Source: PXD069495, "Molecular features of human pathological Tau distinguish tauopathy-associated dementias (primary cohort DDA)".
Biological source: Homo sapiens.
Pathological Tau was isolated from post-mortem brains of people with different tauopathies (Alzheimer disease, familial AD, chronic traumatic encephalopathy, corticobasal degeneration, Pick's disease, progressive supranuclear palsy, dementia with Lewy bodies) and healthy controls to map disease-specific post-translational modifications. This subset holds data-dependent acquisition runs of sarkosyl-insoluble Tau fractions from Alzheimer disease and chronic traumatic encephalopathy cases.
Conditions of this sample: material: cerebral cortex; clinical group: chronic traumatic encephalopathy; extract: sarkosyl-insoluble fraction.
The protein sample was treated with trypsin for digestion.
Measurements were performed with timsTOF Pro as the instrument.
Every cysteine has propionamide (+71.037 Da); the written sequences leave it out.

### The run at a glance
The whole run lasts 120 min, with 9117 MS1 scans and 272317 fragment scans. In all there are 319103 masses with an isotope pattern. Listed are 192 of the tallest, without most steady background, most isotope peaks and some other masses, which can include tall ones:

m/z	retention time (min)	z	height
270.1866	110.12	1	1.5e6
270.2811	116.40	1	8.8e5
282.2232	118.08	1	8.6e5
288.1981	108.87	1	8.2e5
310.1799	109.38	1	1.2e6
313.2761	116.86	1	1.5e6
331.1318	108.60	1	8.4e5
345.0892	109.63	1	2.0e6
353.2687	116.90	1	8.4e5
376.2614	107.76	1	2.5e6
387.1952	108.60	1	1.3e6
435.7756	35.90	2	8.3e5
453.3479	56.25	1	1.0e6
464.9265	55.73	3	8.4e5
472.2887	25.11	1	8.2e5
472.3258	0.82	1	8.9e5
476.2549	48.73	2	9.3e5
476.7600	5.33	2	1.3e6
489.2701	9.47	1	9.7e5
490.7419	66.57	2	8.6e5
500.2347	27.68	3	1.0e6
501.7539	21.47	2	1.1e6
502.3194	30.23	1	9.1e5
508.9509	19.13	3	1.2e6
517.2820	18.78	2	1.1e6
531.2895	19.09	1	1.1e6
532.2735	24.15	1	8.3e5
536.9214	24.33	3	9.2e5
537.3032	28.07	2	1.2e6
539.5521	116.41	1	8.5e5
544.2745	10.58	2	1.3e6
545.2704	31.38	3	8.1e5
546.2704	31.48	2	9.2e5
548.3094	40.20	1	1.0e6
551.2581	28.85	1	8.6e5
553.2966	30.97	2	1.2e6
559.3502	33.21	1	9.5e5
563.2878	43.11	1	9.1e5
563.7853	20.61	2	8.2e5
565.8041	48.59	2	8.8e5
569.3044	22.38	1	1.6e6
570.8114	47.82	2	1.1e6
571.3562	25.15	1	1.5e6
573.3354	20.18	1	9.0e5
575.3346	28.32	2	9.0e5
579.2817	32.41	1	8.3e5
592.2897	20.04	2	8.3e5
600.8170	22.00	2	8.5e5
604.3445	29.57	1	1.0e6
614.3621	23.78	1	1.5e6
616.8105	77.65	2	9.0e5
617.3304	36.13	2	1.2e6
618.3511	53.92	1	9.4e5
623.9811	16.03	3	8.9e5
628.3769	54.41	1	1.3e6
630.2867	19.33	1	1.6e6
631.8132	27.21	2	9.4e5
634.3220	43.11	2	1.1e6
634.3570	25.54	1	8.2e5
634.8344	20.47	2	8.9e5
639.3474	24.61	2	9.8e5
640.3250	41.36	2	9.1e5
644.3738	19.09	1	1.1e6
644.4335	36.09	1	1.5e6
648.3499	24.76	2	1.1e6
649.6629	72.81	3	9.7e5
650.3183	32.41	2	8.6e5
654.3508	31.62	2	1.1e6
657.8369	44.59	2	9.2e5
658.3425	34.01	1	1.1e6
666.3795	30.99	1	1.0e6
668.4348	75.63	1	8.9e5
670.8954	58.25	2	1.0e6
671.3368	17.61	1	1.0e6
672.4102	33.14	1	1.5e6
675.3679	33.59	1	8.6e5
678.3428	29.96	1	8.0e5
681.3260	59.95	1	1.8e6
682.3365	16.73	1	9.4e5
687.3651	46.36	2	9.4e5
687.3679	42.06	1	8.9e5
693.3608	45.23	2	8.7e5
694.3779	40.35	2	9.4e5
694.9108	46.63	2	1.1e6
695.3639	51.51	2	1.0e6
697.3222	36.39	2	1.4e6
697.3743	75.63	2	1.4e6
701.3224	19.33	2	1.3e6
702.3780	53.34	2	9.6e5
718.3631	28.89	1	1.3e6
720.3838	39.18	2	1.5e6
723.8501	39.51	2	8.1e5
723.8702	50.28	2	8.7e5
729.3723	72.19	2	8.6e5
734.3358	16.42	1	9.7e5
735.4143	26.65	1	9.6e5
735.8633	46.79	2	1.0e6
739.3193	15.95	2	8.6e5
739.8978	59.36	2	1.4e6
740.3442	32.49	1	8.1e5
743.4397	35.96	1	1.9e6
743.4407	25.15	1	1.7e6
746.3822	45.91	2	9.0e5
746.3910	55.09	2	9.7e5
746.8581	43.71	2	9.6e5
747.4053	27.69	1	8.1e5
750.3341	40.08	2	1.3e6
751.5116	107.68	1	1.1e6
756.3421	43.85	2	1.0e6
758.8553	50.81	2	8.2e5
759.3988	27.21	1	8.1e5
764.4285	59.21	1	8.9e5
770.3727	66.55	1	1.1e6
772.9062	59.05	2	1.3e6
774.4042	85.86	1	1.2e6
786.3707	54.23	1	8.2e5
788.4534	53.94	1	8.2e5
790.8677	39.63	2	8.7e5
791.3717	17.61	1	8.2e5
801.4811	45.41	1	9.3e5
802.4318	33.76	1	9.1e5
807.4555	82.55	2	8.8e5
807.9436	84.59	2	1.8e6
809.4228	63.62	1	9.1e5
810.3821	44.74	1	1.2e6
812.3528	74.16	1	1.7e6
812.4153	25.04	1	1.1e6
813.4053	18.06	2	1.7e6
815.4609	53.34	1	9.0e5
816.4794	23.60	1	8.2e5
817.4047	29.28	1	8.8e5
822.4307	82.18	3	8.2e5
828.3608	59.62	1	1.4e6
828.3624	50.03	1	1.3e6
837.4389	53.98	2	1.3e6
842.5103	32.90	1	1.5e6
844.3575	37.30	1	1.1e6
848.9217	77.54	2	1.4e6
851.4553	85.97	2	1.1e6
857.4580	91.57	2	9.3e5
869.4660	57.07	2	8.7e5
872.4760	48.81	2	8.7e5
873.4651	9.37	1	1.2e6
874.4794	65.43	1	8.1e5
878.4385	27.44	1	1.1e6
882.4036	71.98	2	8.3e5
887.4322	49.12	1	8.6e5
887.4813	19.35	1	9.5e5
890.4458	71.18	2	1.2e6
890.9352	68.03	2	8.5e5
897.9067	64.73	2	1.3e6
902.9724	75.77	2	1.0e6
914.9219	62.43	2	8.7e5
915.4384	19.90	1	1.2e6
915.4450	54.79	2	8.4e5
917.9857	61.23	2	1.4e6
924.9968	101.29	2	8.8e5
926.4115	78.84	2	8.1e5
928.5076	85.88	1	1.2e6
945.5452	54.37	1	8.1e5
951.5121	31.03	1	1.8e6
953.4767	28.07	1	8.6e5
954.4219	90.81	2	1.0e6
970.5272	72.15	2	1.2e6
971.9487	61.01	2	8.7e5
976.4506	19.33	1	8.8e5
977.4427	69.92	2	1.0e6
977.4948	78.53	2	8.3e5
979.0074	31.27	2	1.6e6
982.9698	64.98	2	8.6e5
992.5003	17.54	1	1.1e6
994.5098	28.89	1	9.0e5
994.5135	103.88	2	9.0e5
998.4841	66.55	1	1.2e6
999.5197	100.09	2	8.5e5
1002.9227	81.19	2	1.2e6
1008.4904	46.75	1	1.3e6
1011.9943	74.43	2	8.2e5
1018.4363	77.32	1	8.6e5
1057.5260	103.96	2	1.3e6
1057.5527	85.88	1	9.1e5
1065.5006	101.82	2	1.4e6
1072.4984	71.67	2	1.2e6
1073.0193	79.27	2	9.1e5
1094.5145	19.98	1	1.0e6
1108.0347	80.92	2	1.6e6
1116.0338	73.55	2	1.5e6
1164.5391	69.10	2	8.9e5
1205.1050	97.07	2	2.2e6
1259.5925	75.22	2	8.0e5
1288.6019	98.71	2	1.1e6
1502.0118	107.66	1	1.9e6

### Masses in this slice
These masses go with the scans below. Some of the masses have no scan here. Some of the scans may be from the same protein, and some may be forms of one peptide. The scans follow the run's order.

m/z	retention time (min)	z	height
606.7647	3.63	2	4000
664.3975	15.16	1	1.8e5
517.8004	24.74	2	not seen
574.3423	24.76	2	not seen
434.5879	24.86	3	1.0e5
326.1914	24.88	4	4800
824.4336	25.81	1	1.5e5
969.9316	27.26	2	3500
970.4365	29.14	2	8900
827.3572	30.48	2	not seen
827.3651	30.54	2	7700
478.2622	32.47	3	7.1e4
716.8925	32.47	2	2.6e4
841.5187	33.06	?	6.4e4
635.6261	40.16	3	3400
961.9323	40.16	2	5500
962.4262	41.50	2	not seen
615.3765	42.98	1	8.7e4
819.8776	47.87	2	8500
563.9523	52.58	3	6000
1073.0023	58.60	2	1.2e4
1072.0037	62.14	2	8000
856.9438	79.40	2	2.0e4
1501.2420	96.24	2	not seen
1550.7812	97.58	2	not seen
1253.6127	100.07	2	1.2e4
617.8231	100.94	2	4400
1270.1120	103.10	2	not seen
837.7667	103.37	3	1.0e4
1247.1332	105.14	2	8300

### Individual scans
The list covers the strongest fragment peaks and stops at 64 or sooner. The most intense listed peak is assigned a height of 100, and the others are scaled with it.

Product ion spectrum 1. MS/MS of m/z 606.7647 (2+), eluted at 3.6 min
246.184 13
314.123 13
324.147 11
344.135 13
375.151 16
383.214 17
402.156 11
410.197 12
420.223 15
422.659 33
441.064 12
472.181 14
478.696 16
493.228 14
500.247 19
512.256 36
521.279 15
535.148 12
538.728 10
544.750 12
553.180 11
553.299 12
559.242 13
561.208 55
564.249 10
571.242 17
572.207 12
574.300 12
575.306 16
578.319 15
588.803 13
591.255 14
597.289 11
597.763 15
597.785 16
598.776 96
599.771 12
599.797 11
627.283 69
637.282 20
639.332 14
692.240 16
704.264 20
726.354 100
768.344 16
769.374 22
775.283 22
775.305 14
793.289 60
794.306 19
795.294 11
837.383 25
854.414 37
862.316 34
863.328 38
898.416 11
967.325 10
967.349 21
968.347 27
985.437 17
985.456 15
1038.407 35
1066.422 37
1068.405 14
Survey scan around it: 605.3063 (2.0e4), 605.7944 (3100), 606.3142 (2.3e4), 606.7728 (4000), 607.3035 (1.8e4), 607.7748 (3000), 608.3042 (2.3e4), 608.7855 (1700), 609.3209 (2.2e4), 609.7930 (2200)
Best candidate: CRDDMTCVK
P(correct): 98%
Other possibilities: n/a
Matched peaks: y2 246.184, b2-NH3 314.123, y3 420.223, y4 521.279, b4 561.208, parent-H2O 2+ 597.763, b5 692.240, b6-H2O 775.283, b6 793.289, b7 967.349, b8 1066.422

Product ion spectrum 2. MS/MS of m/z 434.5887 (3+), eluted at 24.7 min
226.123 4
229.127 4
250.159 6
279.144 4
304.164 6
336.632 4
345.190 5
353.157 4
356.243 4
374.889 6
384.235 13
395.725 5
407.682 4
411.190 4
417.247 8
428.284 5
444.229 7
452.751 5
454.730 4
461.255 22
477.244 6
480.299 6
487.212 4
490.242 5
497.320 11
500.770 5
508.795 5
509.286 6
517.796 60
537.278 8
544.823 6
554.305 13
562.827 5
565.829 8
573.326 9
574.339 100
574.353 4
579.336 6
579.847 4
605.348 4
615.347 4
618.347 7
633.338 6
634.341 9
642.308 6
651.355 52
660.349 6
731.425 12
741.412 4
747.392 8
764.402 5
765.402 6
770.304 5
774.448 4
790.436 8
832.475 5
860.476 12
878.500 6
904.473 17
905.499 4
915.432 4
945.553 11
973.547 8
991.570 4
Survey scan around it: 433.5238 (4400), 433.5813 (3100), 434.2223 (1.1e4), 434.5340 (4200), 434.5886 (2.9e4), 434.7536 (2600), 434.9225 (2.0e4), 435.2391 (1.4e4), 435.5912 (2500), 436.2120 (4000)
Best candidate: GPLINRPHLER
P(correct): 99%
Other possibilities: n/a
Matched peaks: b3-H2O 250.159, y2 304.164, int. INR 384.235, y6-NH3 2+ 395.725, y3 417.247, y7 2+ 461.255, int. PHLE 477.244, int. LINR 497.320, y8-H2O 2+ 508.795, y8-NH3 2+ 509.286, y8 2+ 517.796, y4-NH3 537.278, y4 554.305, y9-NH3 2+ 565.829, y9 2+ 574.339, y5 651.355, b7-NH3 731.425, y6-NH3 790.436, y7-NH3 904.473

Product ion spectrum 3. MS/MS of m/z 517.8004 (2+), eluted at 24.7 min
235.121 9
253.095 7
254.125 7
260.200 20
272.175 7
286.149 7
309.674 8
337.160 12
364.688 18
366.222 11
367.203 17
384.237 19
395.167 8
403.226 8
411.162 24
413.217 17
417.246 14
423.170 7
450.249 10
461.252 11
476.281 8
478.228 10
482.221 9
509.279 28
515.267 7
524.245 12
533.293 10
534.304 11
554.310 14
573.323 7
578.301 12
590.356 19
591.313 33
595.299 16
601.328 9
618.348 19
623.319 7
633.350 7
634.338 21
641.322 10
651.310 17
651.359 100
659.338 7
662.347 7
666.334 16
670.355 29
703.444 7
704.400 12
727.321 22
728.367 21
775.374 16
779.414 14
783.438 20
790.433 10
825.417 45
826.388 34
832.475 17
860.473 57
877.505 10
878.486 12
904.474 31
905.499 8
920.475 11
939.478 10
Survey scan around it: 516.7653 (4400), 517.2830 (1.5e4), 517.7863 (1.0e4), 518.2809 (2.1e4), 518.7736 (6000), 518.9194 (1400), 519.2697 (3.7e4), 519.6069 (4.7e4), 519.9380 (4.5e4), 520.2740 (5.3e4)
Relative to scan 2, this peptide measures about 267.16 Da lighter. Shared peaks include scan 2's y3, y4, y5 and y7 2+.
Best candidate: INRPHLER
P(correct): 99%
Other possibilities: n/a
Matched peaks: y2-H2O 286.149, b5 2+ 309.674, b6 2+ 366.222, b3-NH3 367.203, b3 384.237, y3 417.246, y7 2+ 461.252, parent-NH3 2+ 509.279, y4 554.310, a5 590.356, b5-NH3 601.328, b5 618.348, y5-H2O 633.350, y5-NH3 634.338, y5 651.359, y6-NH3 790.433, a7 832.475, b7 860.473, y7-NH3 904.474

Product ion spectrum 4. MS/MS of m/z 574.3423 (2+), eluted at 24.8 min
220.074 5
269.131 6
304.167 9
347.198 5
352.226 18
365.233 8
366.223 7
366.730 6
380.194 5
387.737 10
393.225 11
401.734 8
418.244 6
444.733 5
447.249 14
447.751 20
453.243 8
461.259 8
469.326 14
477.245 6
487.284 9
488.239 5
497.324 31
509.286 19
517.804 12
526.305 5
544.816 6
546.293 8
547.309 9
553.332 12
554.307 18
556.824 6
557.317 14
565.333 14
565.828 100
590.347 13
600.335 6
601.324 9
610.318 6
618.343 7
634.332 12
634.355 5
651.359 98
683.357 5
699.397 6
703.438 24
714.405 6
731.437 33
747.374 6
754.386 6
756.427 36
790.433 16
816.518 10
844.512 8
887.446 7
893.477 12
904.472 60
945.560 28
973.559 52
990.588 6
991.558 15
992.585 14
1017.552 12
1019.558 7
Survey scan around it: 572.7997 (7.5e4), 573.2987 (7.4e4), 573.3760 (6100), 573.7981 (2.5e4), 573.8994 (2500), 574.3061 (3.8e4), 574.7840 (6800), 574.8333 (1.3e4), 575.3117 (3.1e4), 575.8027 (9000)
Compared with scan 3, the neutral mass is about 113.08 Da heavier. The peaks in common include that scan's y4, y5 and y7 2+. Moved by the same mass, divided by the ion's charge: that scan's b3 to 497.324 (b4 here), b5 to 731.437 (b6 here), b5 2+ to 366.223 (b6 2+ here), b7 to 973.559 (b8 here).
Best candidate: LINRPHLER
P(correct): 99%
Other possibilities: n/a
Matched peaks: y2 304.167, b6 2+ 366.223, int. HLE 380.194, y7 2+ 461.259, a4 469.326, b8 2+ 487.284, b4 497.324, y8-NH3 2+ 509.286, y8 2+ 517.804, y4 554.307, parent-H2O 2+ 565.333, parent-NH3 2+ 565.828, y5-NH3 634.332, y5 651.359, a6 703.438, b6-NH3 714.405, b6 731.437, y6-NH3 790.433, b7 844.512, y7-NH3 904.472, b8 973.559, y8-NH3 1017.552

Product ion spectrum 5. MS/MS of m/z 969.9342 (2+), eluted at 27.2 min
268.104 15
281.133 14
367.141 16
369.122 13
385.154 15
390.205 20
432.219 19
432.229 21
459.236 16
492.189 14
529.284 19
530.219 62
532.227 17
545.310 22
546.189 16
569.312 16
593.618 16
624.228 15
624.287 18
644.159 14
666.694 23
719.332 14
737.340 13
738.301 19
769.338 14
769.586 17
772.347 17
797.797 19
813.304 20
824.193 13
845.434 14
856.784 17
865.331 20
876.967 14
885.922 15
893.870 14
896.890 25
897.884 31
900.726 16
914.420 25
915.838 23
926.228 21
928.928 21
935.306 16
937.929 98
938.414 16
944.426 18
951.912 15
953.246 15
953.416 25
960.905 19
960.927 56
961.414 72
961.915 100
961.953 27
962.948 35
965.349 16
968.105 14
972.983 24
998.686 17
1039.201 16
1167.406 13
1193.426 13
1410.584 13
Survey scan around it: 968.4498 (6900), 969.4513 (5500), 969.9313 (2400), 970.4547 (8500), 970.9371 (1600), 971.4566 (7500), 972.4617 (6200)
Best candidate: EREDEIATM[+15.9949]ECINNGK
P(correct): 90%
Other possibilities: n/a
Matched peaks: y4 432.219, b4 530.219, y5 545.310, b6 772.347, b15 2+ 896.890, parent-CH4SO 2+ 937.929, b8 944.426, parent-H2O 2+ 960.927, parent-NH3 2+ 961.414, parent-NH3 2+ isotope 961.915

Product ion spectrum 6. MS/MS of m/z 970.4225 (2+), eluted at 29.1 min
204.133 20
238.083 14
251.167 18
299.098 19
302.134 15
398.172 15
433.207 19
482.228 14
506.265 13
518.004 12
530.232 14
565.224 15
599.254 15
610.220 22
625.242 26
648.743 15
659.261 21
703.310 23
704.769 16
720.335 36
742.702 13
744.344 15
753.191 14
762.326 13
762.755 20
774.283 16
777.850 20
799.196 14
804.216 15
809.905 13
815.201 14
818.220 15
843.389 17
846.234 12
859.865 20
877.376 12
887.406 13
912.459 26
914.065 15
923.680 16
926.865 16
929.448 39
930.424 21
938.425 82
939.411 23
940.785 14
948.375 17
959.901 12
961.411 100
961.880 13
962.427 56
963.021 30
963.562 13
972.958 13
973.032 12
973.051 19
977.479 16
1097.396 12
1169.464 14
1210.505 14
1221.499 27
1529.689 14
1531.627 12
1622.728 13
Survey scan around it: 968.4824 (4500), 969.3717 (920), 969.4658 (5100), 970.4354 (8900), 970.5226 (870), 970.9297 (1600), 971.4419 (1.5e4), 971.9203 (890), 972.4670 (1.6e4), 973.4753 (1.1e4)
Best candidate: unassigned

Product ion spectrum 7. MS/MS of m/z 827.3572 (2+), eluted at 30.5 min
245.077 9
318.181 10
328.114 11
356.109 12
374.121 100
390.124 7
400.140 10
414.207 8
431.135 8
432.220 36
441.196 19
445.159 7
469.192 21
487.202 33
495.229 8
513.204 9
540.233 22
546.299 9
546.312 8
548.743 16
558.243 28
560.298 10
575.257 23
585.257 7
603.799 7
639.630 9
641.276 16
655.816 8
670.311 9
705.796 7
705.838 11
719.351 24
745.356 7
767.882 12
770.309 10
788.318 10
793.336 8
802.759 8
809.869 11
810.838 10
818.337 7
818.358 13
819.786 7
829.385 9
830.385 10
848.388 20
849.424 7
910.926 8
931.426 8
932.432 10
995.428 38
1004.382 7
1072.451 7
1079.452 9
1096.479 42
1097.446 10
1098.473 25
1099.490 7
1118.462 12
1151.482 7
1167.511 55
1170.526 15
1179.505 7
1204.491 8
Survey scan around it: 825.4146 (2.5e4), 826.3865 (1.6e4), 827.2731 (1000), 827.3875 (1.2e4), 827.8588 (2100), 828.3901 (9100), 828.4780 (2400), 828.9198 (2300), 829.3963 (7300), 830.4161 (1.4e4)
Best candidate: EDEIATM[+15.9949]ECINNGK
P(correct): 99%
Other possibilities: n/a
Matched peaks: b2 245.077, y3 318.181, b3-H2O 356.109, b3 374.121, y4-H2O 414.207, y4 432.220, b4-H2O 469.192, b4 487.202, b5-H2O 540.233, y9 2+ 548.743, b5 558.243, y10-H2O 2+ 575.257, b6-H2O 641.276, y6 719.351, b7-H2O 788.318, parent-H2O 2+ 818.358, y7-H2O 830.385, y7 848.388, y8-CH4SO 931.426, y8 995.428, y9-NH3 1079.452, y9 1096.479, y10 1167.511, b10-H2O 1204.491

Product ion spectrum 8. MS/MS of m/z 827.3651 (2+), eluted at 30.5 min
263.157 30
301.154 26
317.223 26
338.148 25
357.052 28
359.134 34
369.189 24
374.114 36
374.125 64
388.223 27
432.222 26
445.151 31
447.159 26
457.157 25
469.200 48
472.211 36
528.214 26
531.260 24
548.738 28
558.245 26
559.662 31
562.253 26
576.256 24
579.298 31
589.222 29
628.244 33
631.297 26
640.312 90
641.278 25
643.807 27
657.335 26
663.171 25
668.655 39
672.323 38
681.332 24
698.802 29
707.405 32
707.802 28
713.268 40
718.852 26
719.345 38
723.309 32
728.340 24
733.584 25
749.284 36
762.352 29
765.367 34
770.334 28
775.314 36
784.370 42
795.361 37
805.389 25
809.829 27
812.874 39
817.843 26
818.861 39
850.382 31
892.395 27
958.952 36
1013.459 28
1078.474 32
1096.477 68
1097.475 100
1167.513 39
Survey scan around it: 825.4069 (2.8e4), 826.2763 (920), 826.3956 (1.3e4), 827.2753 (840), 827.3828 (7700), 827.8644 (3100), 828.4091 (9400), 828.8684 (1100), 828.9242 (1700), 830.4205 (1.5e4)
The same precursor as scan 7 and at about the same time. The peaks in common include scan 7's b3, b5, y4, y6, y9, y9 2+ and y10.
Best candidate: EDEIATM[+15.9949]ECINNGK
P(correct): 90%
Other possibilities: n/a
Matched peaks: y3-NH3 301.154, b3 374.114, y4 432.222, b4-H2O 469.200, y9 2+ 548.738, b5 558.245, b6-H2O 641.278, y6 719.345, parent-CH4SO 2+ 795.361, parent-NH3 2+ 818.861, y9-H2O 1078.474, y9 1096.477, y10 1167.513

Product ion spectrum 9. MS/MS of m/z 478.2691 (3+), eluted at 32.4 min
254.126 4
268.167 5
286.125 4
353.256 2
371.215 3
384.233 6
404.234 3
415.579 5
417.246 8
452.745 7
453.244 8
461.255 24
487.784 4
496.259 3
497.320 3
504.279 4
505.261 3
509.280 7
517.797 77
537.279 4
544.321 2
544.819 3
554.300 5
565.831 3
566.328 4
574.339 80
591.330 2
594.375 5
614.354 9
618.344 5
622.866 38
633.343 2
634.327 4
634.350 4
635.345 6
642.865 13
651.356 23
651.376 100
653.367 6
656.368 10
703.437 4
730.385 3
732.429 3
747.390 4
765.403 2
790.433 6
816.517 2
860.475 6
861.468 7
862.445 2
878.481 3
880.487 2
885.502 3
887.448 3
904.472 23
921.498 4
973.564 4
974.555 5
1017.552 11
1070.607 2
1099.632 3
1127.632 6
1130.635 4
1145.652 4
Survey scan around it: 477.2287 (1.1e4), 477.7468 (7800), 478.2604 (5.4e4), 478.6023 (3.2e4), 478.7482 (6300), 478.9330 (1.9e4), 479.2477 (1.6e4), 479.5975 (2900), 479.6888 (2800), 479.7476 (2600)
Relative to scan 2, the neutral mass is about 131.04 Da heavier. Recurring here: that scan's y3, y4, y5, y7 2+, y8 2+ and y9 2+.
Best candidate: MGPLINRPHLER
P(correct): 99%
Other possibilities: n/a
Matched peaks: int. GPL 268.167, b3 286.125, int. INR 384.233, y6 2+ 404.234, y10 3+ 415.579, y3 417.246, y7-NH3 2+ 452.745, y7-NH3 2+ isotope 453.244, y7 2+ 461.255, int. LINR 497.320, int. NRPH 505.261, y8-NH3 2+ 509.280, y8 2+ 517.797, y4-NH3 537.279, y4 554.300, y9-NH3 2+ 565.831, y9-NH3 2+ isotope 566.328, y9 2+ 574.339, int. PLINR 594.375, y10-NH3 2+ 614.354, y10 2+ 622.866, y5-H2O 633.343, y5-NH3 634.327, y11-NH3 2+ 642.865, y5 651.356, y11 2+ 651.376, b7-NH3 765.403, y6-NH3 790.433, y7-NH3 904.472, y7 921.498, y8-NH3 1017.552, y9-NH3 1130.635

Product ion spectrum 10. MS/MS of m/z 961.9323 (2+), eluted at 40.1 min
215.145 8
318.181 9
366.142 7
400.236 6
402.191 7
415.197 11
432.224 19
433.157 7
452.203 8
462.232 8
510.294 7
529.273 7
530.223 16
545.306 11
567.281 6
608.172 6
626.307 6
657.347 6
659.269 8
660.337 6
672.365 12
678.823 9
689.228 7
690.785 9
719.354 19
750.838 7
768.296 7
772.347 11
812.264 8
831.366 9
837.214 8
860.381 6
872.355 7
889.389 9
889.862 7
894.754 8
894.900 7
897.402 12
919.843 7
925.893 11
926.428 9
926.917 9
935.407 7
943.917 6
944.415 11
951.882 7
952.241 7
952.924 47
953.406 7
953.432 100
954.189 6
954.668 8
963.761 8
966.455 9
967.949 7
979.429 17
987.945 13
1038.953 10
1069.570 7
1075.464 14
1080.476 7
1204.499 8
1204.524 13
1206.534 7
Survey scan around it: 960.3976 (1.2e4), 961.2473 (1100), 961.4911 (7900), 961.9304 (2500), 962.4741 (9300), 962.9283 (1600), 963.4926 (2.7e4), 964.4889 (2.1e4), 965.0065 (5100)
Compared with scan 5, this peptide measures about 16.00 Da lighter. Shared peaks include scan 5's b4, b6, b8, y4 and y5.
Best candidate: EREDEIATMECINNGK
P(correct): 99%
Other possibilities: n/a
Matched peaks: y3 318.181, b3 415.197, y4 432.224, b4 530.223, y5 545.306, b5 659.269, y6 719.354, b6 772.347, y7-NH3 831.366, b14 2+ 860.381, y15 2+ 897.402, b8-H2O 926.428, b8 944.415, parent-H2O 2+ 952.924, parent-NH3 2+ 953.432, y8 979.429, b9 1075.464, y9 1080.476, b10 1204.524

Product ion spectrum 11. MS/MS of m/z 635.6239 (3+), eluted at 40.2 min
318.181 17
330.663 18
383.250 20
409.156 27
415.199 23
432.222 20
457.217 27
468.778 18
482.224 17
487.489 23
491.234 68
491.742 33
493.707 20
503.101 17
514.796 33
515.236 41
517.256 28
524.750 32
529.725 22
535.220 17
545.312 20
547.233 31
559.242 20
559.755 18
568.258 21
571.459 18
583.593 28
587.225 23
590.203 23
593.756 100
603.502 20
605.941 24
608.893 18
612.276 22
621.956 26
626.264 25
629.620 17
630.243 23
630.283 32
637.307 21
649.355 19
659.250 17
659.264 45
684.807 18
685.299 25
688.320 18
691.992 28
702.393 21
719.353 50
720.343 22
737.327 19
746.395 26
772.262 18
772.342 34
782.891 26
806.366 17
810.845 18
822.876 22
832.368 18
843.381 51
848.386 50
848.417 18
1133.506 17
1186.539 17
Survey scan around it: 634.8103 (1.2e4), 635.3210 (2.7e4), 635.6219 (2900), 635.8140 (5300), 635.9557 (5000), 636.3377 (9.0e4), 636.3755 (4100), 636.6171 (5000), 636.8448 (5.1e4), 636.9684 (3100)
Relative to scan 10, the neutral mass is about 18.00 Da lighter. The peaks in common include scan 10's b3, b5, b6, y3, y4, y5 and y6.
Best candidate: EREDEIAT[-18.0106]MECINNGK
P(correct): 80%
Other possibilities: none of these, 20%
Matched peaks: y3 318.181, b3 415.199, y4 432.222, y5 545.312, b10 2+ 593.756, parent-H2O 3+ 629.620, b5 659.264, y12 2+ 688.320, y6 719.353, b12 2+ 737.327, b6 772.342, b7 843.381, y7 848.386, y10 1133.506

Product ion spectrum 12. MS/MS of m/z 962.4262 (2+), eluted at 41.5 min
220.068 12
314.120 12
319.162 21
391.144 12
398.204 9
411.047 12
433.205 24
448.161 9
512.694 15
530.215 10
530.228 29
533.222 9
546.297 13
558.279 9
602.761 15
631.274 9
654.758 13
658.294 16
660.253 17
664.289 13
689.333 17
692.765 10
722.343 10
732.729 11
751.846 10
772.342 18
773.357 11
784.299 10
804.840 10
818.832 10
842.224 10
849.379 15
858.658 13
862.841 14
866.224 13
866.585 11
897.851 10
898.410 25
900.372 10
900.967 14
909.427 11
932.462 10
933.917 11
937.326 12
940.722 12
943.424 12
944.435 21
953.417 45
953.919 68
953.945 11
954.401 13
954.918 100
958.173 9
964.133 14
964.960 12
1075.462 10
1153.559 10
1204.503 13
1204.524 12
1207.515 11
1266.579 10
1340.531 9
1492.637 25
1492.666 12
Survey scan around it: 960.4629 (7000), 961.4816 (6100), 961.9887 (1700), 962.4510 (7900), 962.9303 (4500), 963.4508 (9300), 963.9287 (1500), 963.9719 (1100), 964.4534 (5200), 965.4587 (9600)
Best candidate: no confident match

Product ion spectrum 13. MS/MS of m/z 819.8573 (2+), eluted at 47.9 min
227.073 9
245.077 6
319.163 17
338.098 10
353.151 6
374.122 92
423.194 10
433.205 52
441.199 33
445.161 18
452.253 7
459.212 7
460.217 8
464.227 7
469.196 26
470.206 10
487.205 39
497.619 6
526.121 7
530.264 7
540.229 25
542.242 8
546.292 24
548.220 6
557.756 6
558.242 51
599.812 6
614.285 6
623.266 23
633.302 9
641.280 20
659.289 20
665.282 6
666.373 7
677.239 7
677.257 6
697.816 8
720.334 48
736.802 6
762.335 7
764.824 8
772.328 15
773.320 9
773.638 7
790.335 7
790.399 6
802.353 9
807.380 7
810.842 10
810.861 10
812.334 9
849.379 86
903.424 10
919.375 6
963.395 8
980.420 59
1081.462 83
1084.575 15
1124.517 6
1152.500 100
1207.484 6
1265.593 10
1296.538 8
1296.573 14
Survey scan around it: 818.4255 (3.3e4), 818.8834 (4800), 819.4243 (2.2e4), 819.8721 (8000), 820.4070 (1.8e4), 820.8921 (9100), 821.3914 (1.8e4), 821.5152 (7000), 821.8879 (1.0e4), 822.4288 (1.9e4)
Compared with scan 7, this peptide measures about 15.00 Da lighter. Recurring here: scan 7's b2, b3, b4 and b5. Moved by the same mass: scan 7's y8 to 980.420, y9 to 1081.462, y10 to 1152.500.
Best candidate: EDEIATMECINN[+0.9840]GK
P(correct): 95%
Other possibilities: n/a
Matched peaks: b2 245.077, y3 319.163, b3 374.122, y4 433.205, a4 459.212, b4-H2O 469.196, b4 487.205, b5-H2O 540.229, y5 546.292, int. MECI 548.220, b5 558.242, y11 2+ 633.302, b6-H2O 641.280, b6 659.289, y12 2+ 697.816, y6 720.334, a7 762.335, b7-H2O 772.328, b7 790.335, parent-H2O 2+ 810.842, y7 849.379, b8 919.375, y8-NH3 963.395, y8 980.420, y9 1081.462, y10 1152.500, y11 1265.593

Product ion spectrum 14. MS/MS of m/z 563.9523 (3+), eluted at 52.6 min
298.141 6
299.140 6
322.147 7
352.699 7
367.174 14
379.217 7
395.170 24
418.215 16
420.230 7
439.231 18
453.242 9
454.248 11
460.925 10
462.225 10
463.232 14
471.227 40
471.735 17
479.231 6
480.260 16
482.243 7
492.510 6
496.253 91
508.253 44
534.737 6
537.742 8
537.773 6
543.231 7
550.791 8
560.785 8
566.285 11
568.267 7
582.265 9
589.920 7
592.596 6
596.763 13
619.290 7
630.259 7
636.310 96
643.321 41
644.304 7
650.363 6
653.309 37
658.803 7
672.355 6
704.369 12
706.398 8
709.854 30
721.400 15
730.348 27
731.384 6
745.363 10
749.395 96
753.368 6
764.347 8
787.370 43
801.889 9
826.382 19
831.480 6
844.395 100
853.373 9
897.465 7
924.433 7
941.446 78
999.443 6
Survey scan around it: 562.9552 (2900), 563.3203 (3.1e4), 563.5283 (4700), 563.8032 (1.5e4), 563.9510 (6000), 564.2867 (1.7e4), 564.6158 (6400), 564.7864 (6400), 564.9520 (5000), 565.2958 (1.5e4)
Best candidate: AGEHIQLPGGSFGYTR
P(correct): 99%
Other possibilities: n/a
Matched peaks: a4 367.174, b4 395.170, y3 439.231, y9-H2O 2+ 462.225, y9 2+ 471.227, y4-NH3 479.231, a5 480.260, y4 496.253, b5 508.253, b6-NH3 619.290, b6 636.310, y5 643.321, a7 721.400, y6 730.348, b7-H2O 731.384, b7 749.395, y7 787.370, y8-H2O 826.382, y8 844.395, y9-NH3 924.433, y9 941.446

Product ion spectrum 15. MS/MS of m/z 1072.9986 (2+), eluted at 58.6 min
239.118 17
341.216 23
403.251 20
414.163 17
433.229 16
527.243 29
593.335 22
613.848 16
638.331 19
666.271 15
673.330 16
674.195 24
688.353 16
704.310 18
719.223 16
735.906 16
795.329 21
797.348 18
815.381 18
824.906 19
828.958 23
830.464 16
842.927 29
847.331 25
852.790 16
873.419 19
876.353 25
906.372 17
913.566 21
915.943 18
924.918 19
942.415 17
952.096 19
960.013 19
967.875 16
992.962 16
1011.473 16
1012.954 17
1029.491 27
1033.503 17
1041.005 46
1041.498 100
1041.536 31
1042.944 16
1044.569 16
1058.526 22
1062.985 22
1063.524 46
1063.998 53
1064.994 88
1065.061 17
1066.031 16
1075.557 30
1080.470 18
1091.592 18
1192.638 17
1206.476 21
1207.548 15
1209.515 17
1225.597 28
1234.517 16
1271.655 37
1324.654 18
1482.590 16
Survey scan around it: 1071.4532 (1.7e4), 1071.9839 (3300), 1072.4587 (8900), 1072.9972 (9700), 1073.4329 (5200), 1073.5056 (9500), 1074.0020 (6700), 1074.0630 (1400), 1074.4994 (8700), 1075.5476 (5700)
Best candidate: GALM[+15.9949]AN[+0.9840]FLTQGQVCCNGTR with an M+2 precursor
P(correct): 25%
Other possibilities: MREQERQASGGGELFFM[+15.9949]R, 20%; none of these, 55%
Matched peaks for the leading candidate: b7-H2O 704.310, y6 795.329, y16-H2O 2+ 942.415, parent-H2O 2+ 1062.985, y10 1207.548

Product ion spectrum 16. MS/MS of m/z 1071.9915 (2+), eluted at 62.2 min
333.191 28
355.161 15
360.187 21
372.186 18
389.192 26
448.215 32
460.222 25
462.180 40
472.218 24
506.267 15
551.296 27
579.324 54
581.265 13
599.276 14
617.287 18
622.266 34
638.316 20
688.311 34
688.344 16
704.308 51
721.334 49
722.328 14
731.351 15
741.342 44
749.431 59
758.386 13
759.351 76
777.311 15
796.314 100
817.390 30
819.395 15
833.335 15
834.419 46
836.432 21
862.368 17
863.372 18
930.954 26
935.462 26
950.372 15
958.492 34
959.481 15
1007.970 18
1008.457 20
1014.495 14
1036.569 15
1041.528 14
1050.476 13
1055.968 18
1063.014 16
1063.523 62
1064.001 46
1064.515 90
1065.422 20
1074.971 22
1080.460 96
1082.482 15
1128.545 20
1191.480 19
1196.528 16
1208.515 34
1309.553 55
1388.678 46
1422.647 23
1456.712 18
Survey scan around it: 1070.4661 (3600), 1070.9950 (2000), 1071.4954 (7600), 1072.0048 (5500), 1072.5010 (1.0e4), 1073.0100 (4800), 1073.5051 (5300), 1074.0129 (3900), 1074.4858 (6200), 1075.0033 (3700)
Best candidate: GALM[+15.9949]ANFLTQGQVCCN[+0.9840]GTR
P(correct): 98%
Other possibilities: n/a
Matched peaks: y3 333.191, b4 389.192, y4 448.215, b5 460.222, y5 622.266, b7-NH3 704.308, b7 721.334, y6 796.314, b8-NH3 817.390, b8 834.419, b9 935.462, y17 2+ 1007.970, b10 1063.523, y9 1080.460, y10-NH3 1191.480, y10 1208.515, y11 1309.553, y12 1422.647

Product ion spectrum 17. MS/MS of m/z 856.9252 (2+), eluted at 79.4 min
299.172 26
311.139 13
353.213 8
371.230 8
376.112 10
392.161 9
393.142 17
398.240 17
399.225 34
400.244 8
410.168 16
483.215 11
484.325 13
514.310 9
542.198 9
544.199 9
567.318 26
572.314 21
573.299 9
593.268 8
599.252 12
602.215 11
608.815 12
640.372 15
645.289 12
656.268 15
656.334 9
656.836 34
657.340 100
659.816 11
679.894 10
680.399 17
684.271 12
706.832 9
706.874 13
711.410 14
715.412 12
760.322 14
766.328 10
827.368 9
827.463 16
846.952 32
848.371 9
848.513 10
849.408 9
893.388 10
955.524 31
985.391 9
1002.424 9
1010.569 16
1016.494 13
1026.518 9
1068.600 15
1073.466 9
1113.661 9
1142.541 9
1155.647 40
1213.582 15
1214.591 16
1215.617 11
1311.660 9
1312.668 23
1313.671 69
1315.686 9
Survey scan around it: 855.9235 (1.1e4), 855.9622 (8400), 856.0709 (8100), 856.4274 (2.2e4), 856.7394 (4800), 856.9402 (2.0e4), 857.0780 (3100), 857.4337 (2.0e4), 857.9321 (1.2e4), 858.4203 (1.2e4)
Best candidate: VVAELQAGTCFINNY
P(correct): 75%
Other possibilities: none of these, 25%
Matched peaks: a4 371.230, y3-NH3 393.142, b4 399.225, y3 410.168, b6 640.372, b7 711.410, y8-NH3 985.391, y8 1002.424, y9 1073.466

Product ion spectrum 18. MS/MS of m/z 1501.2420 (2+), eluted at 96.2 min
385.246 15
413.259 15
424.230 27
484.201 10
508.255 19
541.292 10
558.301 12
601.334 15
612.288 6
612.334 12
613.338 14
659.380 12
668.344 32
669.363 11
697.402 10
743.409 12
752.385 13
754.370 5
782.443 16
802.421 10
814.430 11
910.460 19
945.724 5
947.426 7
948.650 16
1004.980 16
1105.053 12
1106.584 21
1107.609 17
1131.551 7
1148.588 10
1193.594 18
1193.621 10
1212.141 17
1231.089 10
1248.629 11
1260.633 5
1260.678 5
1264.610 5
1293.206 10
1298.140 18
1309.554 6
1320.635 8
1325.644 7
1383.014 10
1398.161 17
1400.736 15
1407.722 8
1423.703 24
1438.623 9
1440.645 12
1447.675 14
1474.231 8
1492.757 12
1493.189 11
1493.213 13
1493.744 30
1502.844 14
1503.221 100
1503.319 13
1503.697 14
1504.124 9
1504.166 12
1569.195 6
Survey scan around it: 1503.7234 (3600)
Best candidate: VAELQAGTCFINNYNVSPVELPFGGYK
P(correct): 90%
Other possibilities: n/a
Matched peaks: b5 541.292, b6 612.334, y6 668.344, b7 669.363, b8-H2O 752.385, y8 910.460, y10 1106.584, y11 1193.621, y22 2+ 1231.089, parent-NH3 2+ 1492.757

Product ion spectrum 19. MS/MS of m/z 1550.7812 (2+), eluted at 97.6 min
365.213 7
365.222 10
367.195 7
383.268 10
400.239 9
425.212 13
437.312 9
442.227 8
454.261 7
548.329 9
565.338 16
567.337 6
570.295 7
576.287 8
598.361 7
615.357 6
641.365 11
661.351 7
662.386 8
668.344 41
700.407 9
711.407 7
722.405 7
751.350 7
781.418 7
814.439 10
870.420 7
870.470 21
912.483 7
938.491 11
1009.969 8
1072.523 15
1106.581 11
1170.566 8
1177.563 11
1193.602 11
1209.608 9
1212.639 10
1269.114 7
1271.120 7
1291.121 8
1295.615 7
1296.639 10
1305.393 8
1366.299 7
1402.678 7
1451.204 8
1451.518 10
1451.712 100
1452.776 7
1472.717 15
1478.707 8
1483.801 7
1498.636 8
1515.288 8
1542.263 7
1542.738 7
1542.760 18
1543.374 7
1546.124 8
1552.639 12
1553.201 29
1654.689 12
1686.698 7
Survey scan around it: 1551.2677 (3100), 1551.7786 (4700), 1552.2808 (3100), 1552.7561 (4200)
Relative to scan 18, the neutral mass is about 99.08 Da heavier. Shared peaks include scan 18's y6, y10 and y11. Shifted by that mass: that scan's b6 to 711.407 (b7 here).
Best candidate: VVAELQAGTCFINNYNVSPVELPFGGYK
P(correct): 90%
Other possibilities: n/a
Matched peaks: y3 367.195, int. AELQ 442.227, y6 668.344, b7 711.407, y7 781.418, y10 1106.581, y11 1193.602, y26 2+ 1451.712, parent-NH3 2+ 1542.263, parent-NH3 2+ isotope 1542.760

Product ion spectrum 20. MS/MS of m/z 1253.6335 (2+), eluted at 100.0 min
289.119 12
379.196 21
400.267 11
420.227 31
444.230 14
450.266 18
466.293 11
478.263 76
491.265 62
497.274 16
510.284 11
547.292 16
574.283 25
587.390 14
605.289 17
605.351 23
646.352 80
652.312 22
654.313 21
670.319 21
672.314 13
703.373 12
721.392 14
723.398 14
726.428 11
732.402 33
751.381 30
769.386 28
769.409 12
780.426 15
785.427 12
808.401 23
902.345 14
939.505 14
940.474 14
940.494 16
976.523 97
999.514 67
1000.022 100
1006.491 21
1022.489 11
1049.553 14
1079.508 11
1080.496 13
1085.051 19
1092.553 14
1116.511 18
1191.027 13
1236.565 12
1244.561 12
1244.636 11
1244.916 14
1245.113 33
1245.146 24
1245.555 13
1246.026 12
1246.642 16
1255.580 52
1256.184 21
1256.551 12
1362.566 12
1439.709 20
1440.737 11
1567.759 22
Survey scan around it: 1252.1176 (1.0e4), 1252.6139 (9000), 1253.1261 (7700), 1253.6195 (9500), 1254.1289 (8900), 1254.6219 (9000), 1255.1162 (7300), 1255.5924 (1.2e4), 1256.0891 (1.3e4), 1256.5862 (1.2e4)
Best candidate: EPLGVCVGIGAWNYPFQIASWK
P(correct): 90%
Other possibilities: n/a
Matched peaks: b4-H2O 379.196, y3 420.227, int. LGVC 444.230, b5-H2O 478.263, y4 491.265, b6-H2O 652.312, b6 670.319, y6 732.402, b7-H2O 751.381, b7 769.386, b8-H2O 808.401, b9 939.505, y8 976.523, b11-H2O 1049.553, parent-H2O 2+ 1244.636, parent-NH3 2+ 1245.113, parent-H2O 2+ isotope 1245.146, y11 1439.709, y13 1567.759

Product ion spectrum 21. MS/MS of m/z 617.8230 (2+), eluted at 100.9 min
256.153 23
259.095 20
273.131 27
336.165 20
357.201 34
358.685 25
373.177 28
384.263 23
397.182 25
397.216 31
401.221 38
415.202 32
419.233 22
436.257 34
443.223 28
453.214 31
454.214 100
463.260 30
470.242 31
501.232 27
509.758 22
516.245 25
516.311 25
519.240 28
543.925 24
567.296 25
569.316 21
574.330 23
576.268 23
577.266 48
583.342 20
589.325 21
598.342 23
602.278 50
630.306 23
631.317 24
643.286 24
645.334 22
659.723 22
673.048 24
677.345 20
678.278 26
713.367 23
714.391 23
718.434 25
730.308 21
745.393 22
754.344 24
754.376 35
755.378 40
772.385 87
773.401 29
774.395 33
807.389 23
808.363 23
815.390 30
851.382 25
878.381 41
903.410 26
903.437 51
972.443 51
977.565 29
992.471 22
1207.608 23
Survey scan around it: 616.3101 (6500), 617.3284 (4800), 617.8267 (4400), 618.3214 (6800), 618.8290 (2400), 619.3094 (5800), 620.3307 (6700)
Best candidate: EEIFGPVMSIL
P(correct): 98%
Other possibilities: n/a
Matched peaks: b2 259.095, y4 463.260, b4-H2O 501.232, b4 519.240, b5 576.268, b7-H2O 754.376, b7 772.385, b8 903.437, b9-H2O 972.443

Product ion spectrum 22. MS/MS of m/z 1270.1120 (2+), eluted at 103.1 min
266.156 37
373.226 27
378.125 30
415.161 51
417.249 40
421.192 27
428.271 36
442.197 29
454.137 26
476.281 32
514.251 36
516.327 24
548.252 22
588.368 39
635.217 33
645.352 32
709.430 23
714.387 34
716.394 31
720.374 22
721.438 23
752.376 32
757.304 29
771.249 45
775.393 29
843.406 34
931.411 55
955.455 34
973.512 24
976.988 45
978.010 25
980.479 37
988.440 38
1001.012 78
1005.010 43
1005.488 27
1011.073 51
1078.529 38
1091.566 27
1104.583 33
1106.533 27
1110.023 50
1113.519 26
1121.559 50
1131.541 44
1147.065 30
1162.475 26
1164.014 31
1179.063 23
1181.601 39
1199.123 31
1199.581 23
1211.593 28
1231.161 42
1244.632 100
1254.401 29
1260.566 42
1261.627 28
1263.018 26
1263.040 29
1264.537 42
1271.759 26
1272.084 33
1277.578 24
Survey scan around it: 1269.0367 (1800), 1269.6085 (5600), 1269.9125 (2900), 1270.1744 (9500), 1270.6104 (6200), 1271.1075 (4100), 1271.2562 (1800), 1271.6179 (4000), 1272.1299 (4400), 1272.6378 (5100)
Best candidate: no reliable match

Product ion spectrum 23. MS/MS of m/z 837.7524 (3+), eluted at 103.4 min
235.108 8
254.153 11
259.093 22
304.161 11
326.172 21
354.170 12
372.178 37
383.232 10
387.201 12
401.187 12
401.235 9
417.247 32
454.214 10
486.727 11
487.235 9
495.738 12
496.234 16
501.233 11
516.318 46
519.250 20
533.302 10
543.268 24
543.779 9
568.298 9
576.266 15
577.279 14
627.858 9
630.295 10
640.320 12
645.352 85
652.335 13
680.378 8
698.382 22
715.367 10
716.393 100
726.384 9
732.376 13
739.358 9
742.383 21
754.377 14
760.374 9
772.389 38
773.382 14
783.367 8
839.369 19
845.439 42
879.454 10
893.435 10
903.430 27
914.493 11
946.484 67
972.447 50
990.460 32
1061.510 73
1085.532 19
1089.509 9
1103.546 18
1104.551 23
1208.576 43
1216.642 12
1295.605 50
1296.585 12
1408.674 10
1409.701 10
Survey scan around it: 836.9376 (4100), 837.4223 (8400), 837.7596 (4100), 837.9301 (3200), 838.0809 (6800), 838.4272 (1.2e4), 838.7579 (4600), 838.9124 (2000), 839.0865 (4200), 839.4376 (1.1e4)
Against scan 21, this peptide measures about 1276.60 Da heavier. Shared peaks include that scan's b2, b4, b5, b7 and b8.
Best candidate: EEIFGPVMSILSFDTEAEVLER
P(correct): 99%
Other possibilities: n/a
Matched peaks: int. SF 235.108, b2 259.093, y2 304.161, b3-H2O 354.170, b3 372.178, y3 417.247, b4-H2O 501.233, y4 516.318, b4 519.250, b5 576.266, y5 645.352, y6-H2O 698.382, y6 716.393, b7-H2O 754.377, b7 772.389, y7 845.439, b8 903.430, y8 946.484, b9-H2O 972.447, b9 990.460, y9 1061.510, b10-H2O 1085.532, b10 1103.546, b10 isotope 1104.551, y10 1208.576, b11 1216.642, y11 1295.605, y12 1408.674

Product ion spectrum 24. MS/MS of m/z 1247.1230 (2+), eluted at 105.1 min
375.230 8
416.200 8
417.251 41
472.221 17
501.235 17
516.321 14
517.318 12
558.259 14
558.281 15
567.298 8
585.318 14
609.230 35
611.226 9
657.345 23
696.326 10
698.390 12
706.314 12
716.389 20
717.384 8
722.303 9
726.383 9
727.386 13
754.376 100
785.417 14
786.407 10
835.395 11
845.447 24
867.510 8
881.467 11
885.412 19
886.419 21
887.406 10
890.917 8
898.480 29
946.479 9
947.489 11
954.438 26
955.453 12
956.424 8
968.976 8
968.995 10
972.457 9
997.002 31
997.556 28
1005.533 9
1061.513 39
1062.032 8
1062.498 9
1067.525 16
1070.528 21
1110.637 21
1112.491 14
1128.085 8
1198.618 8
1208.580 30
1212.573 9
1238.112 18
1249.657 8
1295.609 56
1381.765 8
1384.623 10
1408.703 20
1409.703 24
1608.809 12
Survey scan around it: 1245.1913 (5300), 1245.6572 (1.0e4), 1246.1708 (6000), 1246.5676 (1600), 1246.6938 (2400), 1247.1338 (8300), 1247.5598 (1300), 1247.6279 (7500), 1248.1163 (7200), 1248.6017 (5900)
Against scan 23, the neutral mass is about 18.00 Da lighter. Shared peaks include scan 23's y4, y6, y7, y8, y9, y10, y11 and y12. Moved by the same mass: that scan's b4 to 501.235, b5 to 558.259, b7 to 754.376, b8 to 885.412, b9 to 972.457.
Best candidate: [-18.0106]-EEIFGPVMSILSFDTEAEVLER
P(correct): 75%
Other possibilities: none of these, 25%
Matched peaks: y3 417.251, b4 501.235, y4 516.321, b5 558.259, y12-NH3 2+ 696.326, y6-H2O 698.390, y6 716.389, a7 726.383, b7 754.376, y7 845.447, b8 885.412, b8 isotope 886.419, y8 946.479, b9-H2O 954.438, b9 972.457, y18 2+ 997.002, y9 1061.513, y19-NH3 2+ 1062.032, b10-H2O 1067.525, y19 2+ 1070.528, b11 1198.618, y10 1208.580, parent-H2O 2+ 1238.112, y11 1295.609, y12 1408.703, y12 isotope 1409.703, y14 1608.809

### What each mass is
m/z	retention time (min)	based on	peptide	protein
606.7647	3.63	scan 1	CRDDMTCVK	ALDH9A1
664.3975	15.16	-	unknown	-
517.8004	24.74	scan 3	INRPHLER	ALDH9A1
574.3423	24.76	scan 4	LINRPHLER	ALDH9A1
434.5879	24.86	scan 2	GPLINRPHLER	ALDH9A1
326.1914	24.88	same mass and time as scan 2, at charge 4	GPLINRPHLER	ALDH9A1
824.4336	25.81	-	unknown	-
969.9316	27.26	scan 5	EREDEIATM[+15.9949]ECINNGK	ALDH9A1
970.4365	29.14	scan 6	unknown	-
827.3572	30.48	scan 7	EDEIATM[+15.9949]ECINNGK	ALDH9A1
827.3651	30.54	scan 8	EDEIATM[+15.9949]ECINNGK	ALDH9A1
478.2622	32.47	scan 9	MGPLINRPHLER	ALDH9A1
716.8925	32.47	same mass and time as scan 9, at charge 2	MGPLINRPHLER	ALDH9A1
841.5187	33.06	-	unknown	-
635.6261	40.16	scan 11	EREDEIAT[-18.0106]MECINNGK (uncertain)	ALDH9A1, if the peptide is right
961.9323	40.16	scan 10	EREDEIATMECINNGK	ALDH9A1
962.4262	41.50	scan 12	unknown	-
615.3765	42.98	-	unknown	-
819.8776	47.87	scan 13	EDEIATMECINN[+0.9840]GK	ALDH9A1
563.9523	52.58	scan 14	AGEHIQLPGGSFGYTR	ALDH9A1
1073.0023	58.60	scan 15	GALM[+15.9949]AN[+0.9840]FLTQGQVCCNGTR with an M+2 precursor (only a guess)	ALDH9A1, if the peptide is right
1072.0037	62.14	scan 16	GALM[+15.9949]ANFLTQGQVCCN[+0.9840]GTR	ALDH9A1
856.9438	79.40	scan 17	VVAELQAGTCFINNY (uncertain)	ALDH9A1, if the peptide is right
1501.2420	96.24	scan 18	VAELQAGTCFINNYNVSPVELPFGGYK	ALDH9A1
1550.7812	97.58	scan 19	VVAELQAGTCFINNYNVSPVELPFGGYK	ALDH9A1
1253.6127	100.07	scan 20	EPLGVCVGIGAWNYPFQIASWK	ALDH9A1
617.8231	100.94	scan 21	EEIFGPVMSIL	ALDH9A1
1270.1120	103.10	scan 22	unknown	-
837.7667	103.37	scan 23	EEIFGPVMSILSFDTEAEVLER	ALDH9A1
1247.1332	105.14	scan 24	[-18.0106]-EEIFGPVMSILSFDTEAEVLER (uncertain)	ALDH9A1, if the peptide is right

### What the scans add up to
- Scans 1, 2, 3, 4, 5, 7, 8, 9, 10, 13, 14, 16, 18, 19, 20, 21 and 23: 14 peptides of 4-trimethylaminobutyraldehyde dehydrogenase (ALDH9A1, P49189). These scans cover residues 86-101, 128-143, 145-166, 275-293, 327-338, 381-411 and 434-461 of its 494 residues. Scans 11, 15, 17 and 24 may belong here too.